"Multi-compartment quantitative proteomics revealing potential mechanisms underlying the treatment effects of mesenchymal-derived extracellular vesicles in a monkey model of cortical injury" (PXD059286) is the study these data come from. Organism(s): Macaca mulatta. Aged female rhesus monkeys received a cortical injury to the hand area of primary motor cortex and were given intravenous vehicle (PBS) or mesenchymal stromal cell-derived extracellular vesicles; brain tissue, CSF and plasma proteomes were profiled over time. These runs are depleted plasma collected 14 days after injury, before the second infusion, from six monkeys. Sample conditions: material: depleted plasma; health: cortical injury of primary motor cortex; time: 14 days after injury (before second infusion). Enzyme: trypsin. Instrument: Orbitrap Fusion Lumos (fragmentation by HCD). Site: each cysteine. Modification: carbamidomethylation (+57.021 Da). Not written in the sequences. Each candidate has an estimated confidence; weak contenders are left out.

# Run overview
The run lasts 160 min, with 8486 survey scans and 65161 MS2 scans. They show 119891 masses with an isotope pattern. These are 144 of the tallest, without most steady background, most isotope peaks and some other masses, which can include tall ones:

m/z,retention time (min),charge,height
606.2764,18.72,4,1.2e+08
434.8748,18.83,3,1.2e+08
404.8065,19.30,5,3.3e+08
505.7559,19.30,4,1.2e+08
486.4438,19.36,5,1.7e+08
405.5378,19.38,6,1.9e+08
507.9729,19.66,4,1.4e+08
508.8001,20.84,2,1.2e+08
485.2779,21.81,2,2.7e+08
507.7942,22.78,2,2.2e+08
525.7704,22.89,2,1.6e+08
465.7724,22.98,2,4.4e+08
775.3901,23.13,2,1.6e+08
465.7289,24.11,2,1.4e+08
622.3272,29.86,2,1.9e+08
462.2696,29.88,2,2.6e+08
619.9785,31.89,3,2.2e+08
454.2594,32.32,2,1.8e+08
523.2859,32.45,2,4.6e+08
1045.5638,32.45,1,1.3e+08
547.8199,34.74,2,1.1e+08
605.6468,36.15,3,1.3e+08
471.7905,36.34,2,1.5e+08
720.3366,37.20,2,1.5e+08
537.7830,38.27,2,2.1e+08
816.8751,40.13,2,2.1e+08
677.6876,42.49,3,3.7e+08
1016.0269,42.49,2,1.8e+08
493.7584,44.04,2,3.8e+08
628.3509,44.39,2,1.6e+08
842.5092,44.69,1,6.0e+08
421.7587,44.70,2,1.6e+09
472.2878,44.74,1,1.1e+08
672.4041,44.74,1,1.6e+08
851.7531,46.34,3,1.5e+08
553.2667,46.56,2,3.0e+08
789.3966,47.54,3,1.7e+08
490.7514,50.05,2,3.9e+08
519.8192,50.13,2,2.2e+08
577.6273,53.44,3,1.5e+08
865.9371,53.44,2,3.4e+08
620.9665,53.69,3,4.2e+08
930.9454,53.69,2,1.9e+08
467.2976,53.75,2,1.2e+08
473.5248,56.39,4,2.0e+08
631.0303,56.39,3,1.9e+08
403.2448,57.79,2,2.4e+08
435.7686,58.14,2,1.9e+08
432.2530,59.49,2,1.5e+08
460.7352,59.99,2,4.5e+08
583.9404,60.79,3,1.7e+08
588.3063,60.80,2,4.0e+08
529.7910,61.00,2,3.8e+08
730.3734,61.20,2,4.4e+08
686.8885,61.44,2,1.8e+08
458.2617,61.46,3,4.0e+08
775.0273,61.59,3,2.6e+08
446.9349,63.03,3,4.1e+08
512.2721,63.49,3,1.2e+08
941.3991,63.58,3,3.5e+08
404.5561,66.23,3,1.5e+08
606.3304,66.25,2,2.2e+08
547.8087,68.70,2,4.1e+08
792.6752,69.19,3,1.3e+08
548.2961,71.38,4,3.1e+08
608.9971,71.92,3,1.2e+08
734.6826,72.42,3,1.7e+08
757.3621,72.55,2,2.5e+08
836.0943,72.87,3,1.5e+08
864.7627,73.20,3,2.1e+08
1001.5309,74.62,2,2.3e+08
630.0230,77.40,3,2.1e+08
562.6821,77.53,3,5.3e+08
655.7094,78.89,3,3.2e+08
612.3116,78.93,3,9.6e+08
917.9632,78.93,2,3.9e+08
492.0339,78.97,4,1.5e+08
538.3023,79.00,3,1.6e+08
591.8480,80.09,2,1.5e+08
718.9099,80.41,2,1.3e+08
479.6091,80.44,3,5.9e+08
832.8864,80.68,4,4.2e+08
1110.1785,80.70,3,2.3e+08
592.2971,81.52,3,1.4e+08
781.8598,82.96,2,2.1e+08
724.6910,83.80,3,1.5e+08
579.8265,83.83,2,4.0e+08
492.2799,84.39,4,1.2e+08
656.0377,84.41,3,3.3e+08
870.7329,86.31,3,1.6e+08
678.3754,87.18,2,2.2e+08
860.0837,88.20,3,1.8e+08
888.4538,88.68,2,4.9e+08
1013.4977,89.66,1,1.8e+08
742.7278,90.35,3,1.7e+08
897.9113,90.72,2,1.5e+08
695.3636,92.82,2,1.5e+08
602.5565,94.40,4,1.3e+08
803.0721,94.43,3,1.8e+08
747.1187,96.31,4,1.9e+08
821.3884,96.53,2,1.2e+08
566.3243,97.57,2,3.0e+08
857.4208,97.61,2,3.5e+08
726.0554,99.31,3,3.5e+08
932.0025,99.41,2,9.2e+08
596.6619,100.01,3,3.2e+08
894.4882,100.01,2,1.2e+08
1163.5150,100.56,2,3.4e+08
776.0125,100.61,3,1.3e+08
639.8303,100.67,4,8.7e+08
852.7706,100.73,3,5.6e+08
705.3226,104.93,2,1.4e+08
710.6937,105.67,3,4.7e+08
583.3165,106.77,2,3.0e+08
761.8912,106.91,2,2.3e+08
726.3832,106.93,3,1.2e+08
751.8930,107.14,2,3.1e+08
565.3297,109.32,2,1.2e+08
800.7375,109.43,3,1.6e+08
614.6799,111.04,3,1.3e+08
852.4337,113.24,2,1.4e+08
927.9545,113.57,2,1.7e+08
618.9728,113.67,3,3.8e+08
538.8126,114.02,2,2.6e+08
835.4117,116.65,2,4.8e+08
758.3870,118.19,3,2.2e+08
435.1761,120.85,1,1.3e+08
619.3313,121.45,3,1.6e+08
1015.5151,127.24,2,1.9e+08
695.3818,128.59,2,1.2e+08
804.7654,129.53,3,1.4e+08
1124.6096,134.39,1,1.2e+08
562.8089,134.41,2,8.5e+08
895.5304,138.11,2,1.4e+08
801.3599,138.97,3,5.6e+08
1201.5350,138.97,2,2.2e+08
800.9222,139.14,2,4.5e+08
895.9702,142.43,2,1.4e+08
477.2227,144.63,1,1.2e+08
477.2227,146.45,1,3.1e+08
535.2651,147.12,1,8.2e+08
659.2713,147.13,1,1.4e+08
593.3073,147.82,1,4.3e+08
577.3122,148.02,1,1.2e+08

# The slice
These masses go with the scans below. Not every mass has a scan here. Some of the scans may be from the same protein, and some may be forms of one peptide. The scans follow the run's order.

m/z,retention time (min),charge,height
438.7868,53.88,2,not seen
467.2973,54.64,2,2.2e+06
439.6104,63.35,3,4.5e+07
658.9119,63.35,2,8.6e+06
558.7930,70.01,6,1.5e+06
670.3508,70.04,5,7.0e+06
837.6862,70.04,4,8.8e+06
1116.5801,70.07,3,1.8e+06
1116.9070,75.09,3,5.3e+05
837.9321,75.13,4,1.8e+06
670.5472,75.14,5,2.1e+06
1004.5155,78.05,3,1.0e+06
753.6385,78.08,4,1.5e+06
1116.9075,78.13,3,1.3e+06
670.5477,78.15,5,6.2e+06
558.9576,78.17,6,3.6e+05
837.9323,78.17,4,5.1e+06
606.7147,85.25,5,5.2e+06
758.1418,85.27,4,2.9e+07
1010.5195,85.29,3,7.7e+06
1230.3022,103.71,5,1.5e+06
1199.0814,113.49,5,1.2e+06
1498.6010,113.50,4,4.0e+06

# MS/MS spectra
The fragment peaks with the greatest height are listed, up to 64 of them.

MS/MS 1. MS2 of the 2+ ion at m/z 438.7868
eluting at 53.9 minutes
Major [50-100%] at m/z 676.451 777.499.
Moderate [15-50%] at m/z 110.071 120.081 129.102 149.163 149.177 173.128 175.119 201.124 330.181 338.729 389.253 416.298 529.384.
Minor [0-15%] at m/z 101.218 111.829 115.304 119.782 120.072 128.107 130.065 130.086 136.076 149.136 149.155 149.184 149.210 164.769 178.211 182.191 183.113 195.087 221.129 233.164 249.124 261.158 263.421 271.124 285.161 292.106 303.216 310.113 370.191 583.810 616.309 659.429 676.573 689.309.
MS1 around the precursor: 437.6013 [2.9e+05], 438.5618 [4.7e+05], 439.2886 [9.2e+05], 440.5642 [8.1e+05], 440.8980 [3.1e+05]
Interpreted peaks: {"imm(F)": 120.081, "a2+": 173.128, "y1+": 175.119, "b2-H2O+": 183.113, "b2+": 201.124, "internal TF-CO": 221.129, "internal FL-CO": 233.164, "internal TF": 249.124, "internal FL": 261.158, "y2+": 303.216, "b3-H2O+": 330.181, "y5++": 338.729, "y6++": 389.253, "y3+": 416.298, "y4+": 529.384, "y5-NH3+": 659.429, "y5+": 676.451, "y6+": 777.499}
Putative IDs: {"VTFLLKR": 0.99}

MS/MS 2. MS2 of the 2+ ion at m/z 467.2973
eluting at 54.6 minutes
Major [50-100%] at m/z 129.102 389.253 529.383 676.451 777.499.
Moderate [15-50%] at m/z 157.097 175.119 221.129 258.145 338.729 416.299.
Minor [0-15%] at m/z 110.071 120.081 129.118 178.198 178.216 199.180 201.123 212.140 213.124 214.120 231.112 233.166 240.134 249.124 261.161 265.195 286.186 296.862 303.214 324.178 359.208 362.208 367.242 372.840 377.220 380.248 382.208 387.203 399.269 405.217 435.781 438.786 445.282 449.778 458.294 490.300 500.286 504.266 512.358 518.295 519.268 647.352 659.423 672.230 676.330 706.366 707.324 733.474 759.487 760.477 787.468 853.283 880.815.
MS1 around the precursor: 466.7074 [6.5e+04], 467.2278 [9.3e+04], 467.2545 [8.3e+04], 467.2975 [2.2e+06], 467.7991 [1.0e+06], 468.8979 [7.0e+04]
Relative to scan 1, the neutral mass is about 57.02 Da heavier. The peaks in common include that scan's y1+, y2+, y3+, y4+, y5+, y5++, y6+ and y6++. Moved by the same mass: that scan's b2+ to 258.145 (b3+ here).
Interpreted peaks: {"imm(F)": 120.081, "a2+": 129.102, "b2+": 157.097, "y1+": 175.119, "internal VT": 201.123, "internal TF-CO": 221.129, "internal TF-H2O": 231.112, "internal FL-CO": 233.166, "b3-H2O+": 240.134, "internal TF": 249.124, "b3+": 258.145, "internal FL": 261.161, "y4++": 265.195, "y2-NH3+": 286.186, "y2+": 303.214, "y5++": 338.729, "internal TFL": 362.208, "a4+": 377.220, "b4-H2O+": 387.203, "y6++": 389.253, "y3-NH3+": 399.269, "b4+": 405.217, "y3+": 416.299, "y7++": 438.786, "prec-H2O++": 458.294, "a5+": 490.300, "b5-H2O+": 500.286, "y4-NH3+": 512.358, "b5+": 518.295, "y4+": 529.383, "y5-NH3+": 659.423, "y5+": 676.451, "y6-NH3+": 760.477, "y6+": 777.499}
Putative IDs: {"GVTFLLKR": 0.99}

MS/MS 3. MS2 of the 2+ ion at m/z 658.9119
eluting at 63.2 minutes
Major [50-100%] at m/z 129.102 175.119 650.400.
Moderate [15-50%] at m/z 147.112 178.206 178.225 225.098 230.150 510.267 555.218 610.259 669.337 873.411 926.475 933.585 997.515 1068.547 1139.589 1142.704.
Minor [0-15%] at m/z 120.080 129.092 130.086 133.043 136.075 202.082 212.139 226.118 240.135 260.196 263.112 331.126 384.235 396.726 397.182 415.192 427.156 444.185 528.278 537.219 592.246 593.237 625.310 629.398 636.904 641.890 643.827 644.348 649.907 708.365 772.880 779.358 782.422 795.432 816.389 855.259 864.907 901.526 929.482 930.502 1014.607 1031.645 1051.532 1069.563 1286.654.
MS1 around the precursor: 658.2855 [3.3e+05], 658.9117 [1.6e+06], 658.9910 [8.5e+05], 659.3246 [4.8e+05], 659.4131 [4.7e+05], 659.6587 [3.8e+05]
Interpreted peaks: {"imm(F)": 120.080, "y1+": 175.119, "b4+": 384.235, "prec-H2O++": 649.907, "prec-NH3++": 650.400, "b9+": 901.526, "y8+": 933.585, "b10+": 1014.607, "b11+": 1142.704}
Putative IDs: {"GGLRGVTFLLKR": 0.90}

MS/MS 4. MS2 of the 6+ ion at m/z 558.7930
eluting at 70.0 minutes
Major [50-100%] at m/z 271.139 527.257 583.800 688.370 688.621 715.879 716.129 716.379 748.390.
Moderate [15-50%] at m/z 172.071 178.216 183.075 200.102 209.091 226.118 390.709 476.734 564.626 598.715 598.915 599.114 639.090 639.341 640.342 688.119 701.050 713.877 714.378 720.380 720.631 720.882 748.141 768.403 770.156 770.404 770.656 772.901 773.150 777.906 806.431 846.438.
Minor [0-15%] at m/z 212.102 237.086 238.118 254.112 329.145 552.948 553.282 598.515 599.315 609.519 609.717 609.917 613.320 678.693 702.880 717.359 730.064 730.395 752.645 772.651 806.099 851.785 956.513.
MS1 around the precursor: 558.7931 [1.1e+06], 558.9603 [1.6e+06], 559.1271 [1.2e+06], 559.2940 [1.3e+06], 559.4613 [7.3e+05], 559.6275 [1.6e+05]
Interpreted peaks: {"b2+": 172.071, "b3-NH3+": 254.112, "b3+": 271.139, "internal AQE": 329.145, "y6++": 390.709, "y8++": 476.734, "y9++": 527.257, "y14+++": 564.626, "y10++": 583.800, "y11++": 640.342, "y18+++": 701.050, "y12++": 713.877, "y12++ iso1": 714.378, "y19+++": 730.064, "y19+++ iso1": 730.395, "y20+++": 768.403, "y13++": 777.906, "y21+++": 806.099, "y21+++ iso1": 806.431, "y14++": 846.438, "y22+++": 851.785}
Putative IDs: {"NGVAQEPVHLDSPAIKHQFLLTGDTQGRYR": 0.99}

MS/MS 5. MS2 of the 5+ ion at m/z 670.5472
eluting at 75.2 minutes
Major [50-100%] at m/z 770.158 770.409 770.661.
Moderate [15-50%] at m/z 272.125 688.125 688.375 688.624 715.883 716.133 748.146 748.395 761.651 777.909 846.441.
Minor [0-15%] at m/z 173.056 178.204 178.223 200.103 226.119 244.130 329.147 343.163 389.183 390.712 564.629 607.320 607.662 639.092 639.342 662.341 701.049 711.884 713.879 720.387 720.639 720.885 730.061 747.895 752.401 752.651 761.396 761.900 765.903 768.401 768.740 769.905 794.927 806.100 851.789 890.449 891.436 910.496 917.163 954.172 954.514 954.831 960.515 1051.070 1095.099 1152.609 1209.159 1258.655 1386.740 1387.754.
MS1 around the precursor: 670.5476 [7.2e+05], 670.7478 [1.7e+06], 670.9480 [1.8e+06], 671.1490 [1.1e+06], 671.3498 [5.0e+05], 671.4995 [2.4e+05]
Against scan 4, the neutral mass is about 0.99 Da heavier. Shared peaks include scan 4's y13++, y14++, y14+++, y18+++, y19+++, y20+++, y21+++ and y22+++. Shifted by that mass: that scan's b2+ to 173.056, b3+ to 272.125.
Interpreted peaks: {"b2+": 173.056, "a3+": 244.130, "b3+": 272.125, "internal AQE": 329.147, "b4+": 343.163, "y6++": 390.712, "y14+++": 564.629, "y15+++": 607.320, "y5-NH3+": 662.341, "y18+++": 701.049, "y12++": 713.879, "y19+++": 730.061, "y20+++": 768.401, "y20+++ iso1": 768.740, "y13++": 777.909, "y21+++": 806.100, "y14++": 846.441, "y22+++": 851.789, "y15++": 910.496, "y24+++": 917.163, "y18++": 1051.070}
Putative IDs: {"N[+0.9840]GVAQEPVHLDSPAIKHQFLLTGDTQGRYR": 0.90}

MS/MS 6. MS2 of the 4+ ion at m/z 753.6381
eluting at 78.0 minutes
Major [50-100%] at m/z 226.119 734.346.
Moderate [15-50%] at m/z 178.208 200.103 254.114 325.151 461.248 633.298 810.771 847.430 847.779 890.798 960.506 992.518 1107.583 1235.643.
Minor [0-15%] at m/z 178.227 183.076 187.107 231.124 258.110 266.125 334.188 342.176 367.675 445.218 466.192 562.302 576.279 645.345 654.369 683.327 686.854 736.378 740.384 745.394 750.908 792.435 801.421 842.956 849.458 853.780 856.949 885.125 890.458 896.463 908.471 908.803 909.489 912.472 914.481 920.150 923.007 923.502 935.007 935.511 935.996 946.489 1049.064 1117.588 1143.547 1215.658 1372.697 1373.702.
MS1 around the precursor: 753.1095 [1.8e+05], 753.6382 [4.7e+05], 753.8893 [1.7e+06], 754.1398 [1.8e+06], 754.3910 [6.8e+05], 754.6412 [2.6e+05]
Interpreted peaks: {"internal AQ": 200.103, "a3+": 226.119, "y4++": 231.124, "b3+": 254.114, "internal QE": 258.110, "internal HQ": 266.125, "b4+": 325.151, "internal PVH": 334.188, "y7++": 367.675, "y4+": 461.248, "y15+++": 562.302, "y5+": 576.279, "y6+": 633.298, "y12++": 686.854, "y7+": 734.346, "y20+++": 745.394, "y13++": 750.908, "y22+++": 810.771, "y15++": 842.956, "y8+": 847.430, "y23+++": 853.780, "y24+++": 896.463, "y25+++": 920.150, "y17++": 935.007, "y17++ iso1": 935.511, "b27+++": 946.489, "y9+": 960.506, "y18++": 992.518, "y19++": 1049.064, "y10+": 1107.583, "y20++": 1117.588, "b11+": 1143.547, "y22++": 1215.658, "y11+": 1235.643, "y12+": 1372.697, "y12+ iso1": 1373.702}
Putative IDs: {"N[-17.0265]GVAQEPVHLDSPAIKHQFLLTGDTQGR": 0.70}

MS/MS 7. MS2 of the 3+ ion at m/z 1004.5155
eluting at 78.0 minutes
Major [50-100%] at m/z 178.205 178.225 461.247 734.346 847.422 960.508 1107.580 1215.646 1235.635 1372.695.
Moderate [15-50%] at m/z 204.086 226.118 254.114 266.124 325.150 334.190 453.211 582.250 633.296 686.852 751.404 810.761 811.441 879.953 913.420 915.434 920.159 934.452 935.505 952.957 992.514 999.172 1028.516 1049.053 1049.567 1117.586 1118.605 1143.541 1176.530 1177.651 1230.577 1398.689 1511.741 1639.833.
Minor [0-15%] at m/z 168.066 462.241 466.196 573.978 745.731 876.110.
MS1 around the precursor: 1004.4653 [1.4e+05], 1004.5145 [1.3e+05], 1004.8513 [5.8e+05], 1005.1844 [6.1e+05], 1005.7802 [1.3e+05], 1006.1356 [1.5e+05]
Interpreted peaks: {"a3+": 226.118, "b3+": 254.114, "internal HQ": 266.124, "b4+": 325.150, "internal PVH": 334.190, "b5+": 453.211, "y4+": 461.247, "b6+": 582.250, "y6+": 633.296, "y12++": 686.852, "y7+": 734.346, "y8+": 847.422, "b17-H2O++": 879.953, "b9+": 915.434, "y9+": 960.508, "y18++": 992.514, "b10+": 1028.516, "y19++": 1049.053, "y10+": 1107.580, "y20++": 1117.586, "b11+": 1143.541, "y22++": 1215.646, "b12+": 1230.577, "y11+": 1235.635, "y12+": 1372.695, "b15+": 1511.741, "b16+": 1639.833}
Putative IDs: {"N[-17.0265]GVAQEPVHLDSPAIKHQFLLTGDTQGR": 0.70}

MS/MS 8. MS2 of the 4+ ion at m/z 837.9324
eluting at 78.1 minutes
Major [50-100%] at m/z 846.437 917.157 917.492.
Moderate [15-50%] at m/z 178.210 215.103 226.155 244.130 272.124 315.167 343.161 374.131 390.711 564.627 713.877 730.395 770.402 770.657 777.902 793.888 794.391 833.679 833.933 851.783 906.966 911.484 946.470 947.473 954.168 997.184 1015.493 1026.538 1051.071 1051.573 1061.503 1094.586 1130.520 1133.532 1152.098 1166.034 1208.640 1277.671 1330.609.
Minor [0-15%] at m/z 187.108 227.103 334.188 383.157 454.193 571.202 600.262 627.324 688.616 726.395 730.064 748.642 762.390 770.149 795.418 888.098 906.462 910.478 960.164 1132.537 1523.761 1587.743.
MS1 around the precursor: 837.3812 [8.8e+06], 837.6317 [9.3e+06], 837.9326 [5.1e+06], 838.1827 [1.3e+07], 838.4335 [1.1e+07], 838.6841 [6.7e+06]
Same neutral mass as scan 5, at another charge, but 3 min later. Shared peaks include scan 5's y13++, y14++, y14+++, y15++, y18++, y19+++, y22+++ and y24+++.
Interpreted peaks: {"a3+": 244.130, "b3+": 272.124, "a4+": 315.167, "internal PVH": 334.188, "b4+": 343.161, "y6++": 390.711, "b5-NH3+": 454.193, "y14+++": 564.627, "b6+": 600.262, "y12++": 713.877, "y19+++": 730.064, "y19+++ iso1": 730.395, "y27++++": 770.149, "y27++++ iso1": 770.402, "y27++++ iso2": 770.657, "y13++": 777.902, "prec-NH3++++": 833.679, "prec-NH3++++ iso1": 833.933, "y14++": 846.437, "y22+++": 851.783, "y15++": 910.478, "y24+++": 917.157, "y24+++ iso1": 917.492, "y25+++": 960.164, "y27+++": 1026.538, "y18++": 1051.071, "y18++ iso1": 1051.573, "y19++": 1094.586, "y20++": 1152.098, "y21++": 1208.640}
Putative IDs: {"N[+0.9840]GVAQEPVHLDSPAIKHQFLLTGDTQGRYR": 0.85}

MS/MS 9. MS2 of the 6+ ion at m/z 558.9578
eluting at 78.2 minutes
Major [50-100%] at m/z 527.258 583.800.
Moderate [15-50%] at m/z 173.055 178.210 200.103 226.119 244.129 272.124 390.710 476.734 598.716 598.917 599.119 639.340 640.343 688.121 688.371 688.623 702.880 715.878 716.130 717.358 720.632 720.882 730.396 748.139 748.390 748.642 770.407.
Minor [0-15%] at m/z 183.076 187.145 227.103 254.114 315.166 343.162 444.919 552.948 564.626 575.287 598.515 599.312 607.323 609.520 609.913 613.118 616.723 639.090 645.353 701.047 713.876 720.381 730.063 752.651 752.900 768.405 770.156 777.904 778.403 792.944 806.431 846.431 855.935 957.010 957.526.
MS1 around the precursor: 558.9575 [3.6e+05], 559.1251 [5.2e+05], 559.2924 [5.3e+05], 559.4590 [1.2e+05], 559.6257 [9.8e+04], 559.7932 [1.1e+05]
Same neutral mass as scan 8, at another charge and at about the same time. The peaks in common include scan 8's b3+, b4+, y6++, y12++, y13++, y14++, y14+++ and y19+++.
Interpreted peaks: {"b2+": 173.055, "a3+": 244.129, "b3-H2O+": 254.114, "b3+": 272.124, "a4+": 315.166, "b4+": 343.162, "y6++": 390.710, "y8++": 476.734, "y9++": 527.258, "y14+++": 564.626, "y10-NH3++": 575.287, "y10++": 583.800, "y15+++": 607.323, "y11++": 640.343, "y18+++": 701.047, "y12++": 713.876, "y19+++": 730.063, "y19+++ iso1": 730.396, "y20+++": 768.405, "y13++": 777.904, "y13++ iso1": 778.403, "y14++": 846.431}
Putative IDs: {"N[+0.9840]GVAQEPVHLDSPAIKHQFLLTGDTQGRYR": 0.98}

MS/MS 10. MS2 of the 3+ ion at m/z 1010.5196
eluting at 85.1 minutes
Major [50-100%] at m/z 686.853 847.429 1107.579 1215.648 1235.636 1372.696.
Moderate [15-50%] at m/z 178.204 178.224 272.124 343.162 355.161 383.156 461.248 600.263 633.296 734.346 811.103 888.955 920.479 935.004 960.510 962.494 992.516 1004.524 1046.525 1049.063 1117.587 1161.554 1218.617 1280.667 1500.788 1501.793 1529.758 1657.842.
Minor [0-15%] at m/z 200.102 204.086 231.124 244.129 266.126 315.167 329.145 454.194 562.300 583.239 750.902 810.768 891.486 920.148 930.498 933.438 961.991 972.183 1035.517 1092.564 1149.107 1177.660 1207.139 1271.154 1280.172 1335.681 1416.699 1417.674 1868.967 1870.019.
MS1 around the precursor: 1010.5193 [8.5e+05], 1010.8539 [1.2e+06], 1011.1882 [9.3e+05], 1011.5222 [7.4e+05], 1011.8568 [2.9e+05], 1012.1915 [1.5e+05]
Relative to scan 5, the neutral mass is about 319.16 Da lighter. Recurring here: that scan's b3+ and b4+. Shifted by that mass, divided by the ion's charge: scan 5's y6++ to 231.124 (y4++ here), y14++ to 686.853 (y12++ here), y15++ to 750.902 (y13++ here), y18++ to 891.486 (y16++ here).
Interpreted peaks: {"internal AQ": 200.102, "y4++": 231.124, "a3+": 244.129, "internal HQ": 266.126, "b3+": 272.124, "a4+": 315.167, "internal AQE": 329.145, "b4+": 343.162, "internal QEP": 355.161, "b5-NH3+": 454.194, "y4+": 461.248, "internal PVHLD": 562.300, "b6-NH3+": 583.239, "b6+": 600.263, "y6+": 633.296, "y12++": 686.853, "y7+": 734.346, "y13++": 750.902, "y8+": 847.429, "b17-H2O++": 888.955, "y16++": 891.486, "y25+++": 920.148, "y25+++ iso1": 920.479, "b9+": 933.438, "y17++": 935.004, "y9+": 960.510, "b18++": 961.991, "b18++ iso1": 962.494, "y27+++": 972.183, "y18++": 992.516, "prec-H2O+++": 1004.524, "b19++": 1035.517, "b10+": 1046.525, "y19++": 1049.063, "y10+": 1107.579, "y20++": 1117.587, "b11+": 1161.554, "y22-NH3++": 1207.139, "y22++": 1215.648, "y11-NH3+": 1218.617, "y11+": 1235.636, "y23-H2O++": 1271.154, "y23++": 1280.172, "y23++ iso1": 1280.667, "b25++": 1335.681, "y12+": 1372.696, "y13+": 1500.788, "y13+ iso1": 1501.793, "b15+": 1529.758, "b16+": 1657.842}
Putative IDs: {"N[+0.9840]GVAQEPVHLDSPAIKHQFLLTGDTQGR": 0.95}

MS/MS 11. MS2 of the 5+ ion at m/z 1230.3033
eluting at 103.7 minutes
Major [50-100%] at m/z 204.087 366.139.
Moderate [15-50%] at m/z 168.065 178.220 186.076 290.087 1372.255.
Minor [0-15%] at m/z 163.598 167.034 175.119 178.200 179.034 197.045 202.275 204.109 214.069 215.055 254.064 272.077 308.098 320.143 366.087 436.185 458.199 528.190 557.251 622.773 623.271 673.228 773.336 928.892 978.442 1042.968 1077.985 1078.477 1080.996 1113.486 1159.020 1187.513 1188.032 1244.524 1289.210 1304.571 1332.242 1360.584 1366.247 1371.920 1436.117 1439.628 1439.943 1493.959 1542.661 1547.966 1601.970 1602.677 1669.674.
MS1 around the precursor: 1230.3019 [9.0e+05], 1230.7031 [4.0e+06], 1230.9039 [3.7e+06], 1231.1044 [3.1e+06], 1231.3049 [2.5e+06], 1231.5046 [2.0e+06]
Interpreted peaks: none made
Putative IDs: no peptide assigned

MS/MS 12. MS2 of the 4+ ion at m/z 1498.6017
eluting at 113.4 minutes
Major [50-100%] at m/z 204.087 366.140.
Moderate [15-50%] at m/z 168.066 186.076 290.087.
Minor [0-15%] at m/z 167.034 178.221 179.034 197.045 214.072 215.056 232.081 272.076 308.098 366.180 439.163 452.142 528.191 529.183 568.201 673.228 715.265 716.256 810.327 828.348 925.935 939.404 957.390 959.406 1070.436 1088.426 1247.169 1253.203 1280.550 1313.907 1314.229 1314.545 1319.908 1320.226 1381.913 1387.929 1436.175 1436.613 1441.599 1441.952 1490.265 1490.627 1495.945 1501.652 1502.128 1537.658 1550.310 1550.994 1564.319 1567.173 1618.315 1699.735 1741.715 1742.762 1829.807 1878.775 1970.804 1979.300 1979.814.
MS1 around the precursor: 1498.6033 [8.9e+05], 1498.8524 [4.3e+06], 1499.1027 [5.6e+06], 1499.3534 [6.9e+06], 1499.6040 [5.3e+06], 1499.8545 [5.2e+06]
Interpreted peaks: {"HexNAc-2H2O oxonium": 168.066, "HexNAc-H2O oxonium": 186.076, "HexNAc oxonium": 204.087, "NeuGc-H2O oxonium": 290.087, "NeuGc oxonium": 308.098, "HexHexNAc oxonium": 366.140, "b4+": 439.163, "Hex2HexNAc oxonium": 528.191, "b5+": 568.201, "b6+": 715.265, "b7-H2O+": 810.327, "b7+": 828.348, "Y0++++": 939.404, "b8+": 957.390, "b9-H2O+": 1070.436, "b9+": 1088.426, "b11+": 1314.545, "Y1+++": 1319.908, "Y3+++": 1441.599}
Putative IDs: {"EGDHEFLEMPEAQEGVEAAFPVHQAGN[+2236.7623]YSCSYR": 0.90}

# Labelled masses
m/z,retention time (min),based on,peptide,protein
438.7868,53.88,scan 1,VTFLLKR,A1BG
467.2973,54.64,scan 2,GVTFLLKR,A1BG
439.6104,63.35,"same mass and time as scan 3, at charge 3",GGLRGVTFLLKR,A1BG
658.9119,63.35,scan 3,GGLRGVTFLLKR,A1BG
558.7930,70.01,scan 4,NGVAQEPVHLDSPAIKHQFLLTGDTQGRYR,A1BG
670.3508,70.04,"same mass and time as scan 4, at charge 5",NGVAQEPVHLDSPAIKHQFLLTGDTQGRYR,A1BG
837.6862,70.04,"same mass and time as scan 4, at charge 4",NGVAQEPVHLDSPAIKHQFLLTGDTQGRYR,A1BG
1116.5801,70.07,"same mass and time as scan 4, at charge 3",NGVAQEPVHLDSPAIKHQFLLTGDTQGRYR,A1BG
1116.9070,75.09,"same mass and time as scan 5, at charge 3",N[+0.9840]GVAQEPVHLDSPAIKHQFLLTGDTQGRYR,A1BG
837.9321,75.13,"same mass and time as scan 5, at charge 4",N[+0.9840]GVAQEPVHLDSPAIKHQFLLTGDTQGRYR,A1BG
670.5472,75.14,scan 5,N[+0.9840]GVAQEPVHLDSPAIKHQFLLTGDTQGRYR,A1BG
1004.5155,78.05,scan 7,N[-17.0265]GVAQEPVHLDSPAIKHQFLLTGDTQGR (uncertain),"A1BG, if the peptide is right"
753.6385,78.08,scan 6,N[-17.0265]GVAQEPVHLDSPAIKHQFLLTGDTQGR (uncertain),"A1BG, if the peptide is right"
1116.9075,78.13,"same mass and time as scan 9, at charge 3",N[+0.9840]GVAQEPVHLDSPAIKHQFLLTGDTQGRYR,A1BG
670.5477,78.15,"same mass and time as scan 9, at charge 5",N[+0.9840]GVAQEPVHLDSPAIKHQFLLTGDTQGRYR,A1BG
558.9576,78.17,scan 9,N[+0.9840]GVAQEPVHLDSPAIKHQFLLTGDTQGRYR,A1BG
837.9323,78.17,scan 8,N[+0.9840]GVAQEPVHLDSPAIKHQFLLTGDTQGRYR,A1BG
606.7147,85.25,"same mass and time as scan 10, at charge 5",N[+0.9840]GVAQEPVHLDSPAIKHQFLLTGDTQGR,A1BG
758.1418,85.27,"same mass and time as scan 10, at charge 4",N[+0.9840]GVAQEPVHLDSPAIKHQFLLTGDTQGR,A1BG
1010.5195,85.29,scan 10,N[+0.9840]GVAQEPVHLDSPAIKHQFLLTGDTQGR,A1BG
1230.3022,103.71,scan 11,not assigned,-
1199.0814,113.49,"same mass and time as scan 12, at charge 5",EGDHEFLEMPEAQEGVEAAFPVHQAGN[+2236.7623]YSCSYR,A1BG
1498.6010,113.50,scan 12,EGDHEFLEMPEAQEGVEAAFPVHQAGN[+2236.7623]YSCSYR,A1BG

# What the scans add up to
- Scans 1, 2, 3, 4, 5, 8, 9, 10 and 12: 6 peptides of Alpha-1-B glycoprotein (A1BG, F7FJQ0). These scans cover residues 111-140 and 189-233 of its 549 residues. Scans 6 and 7 may belong here too.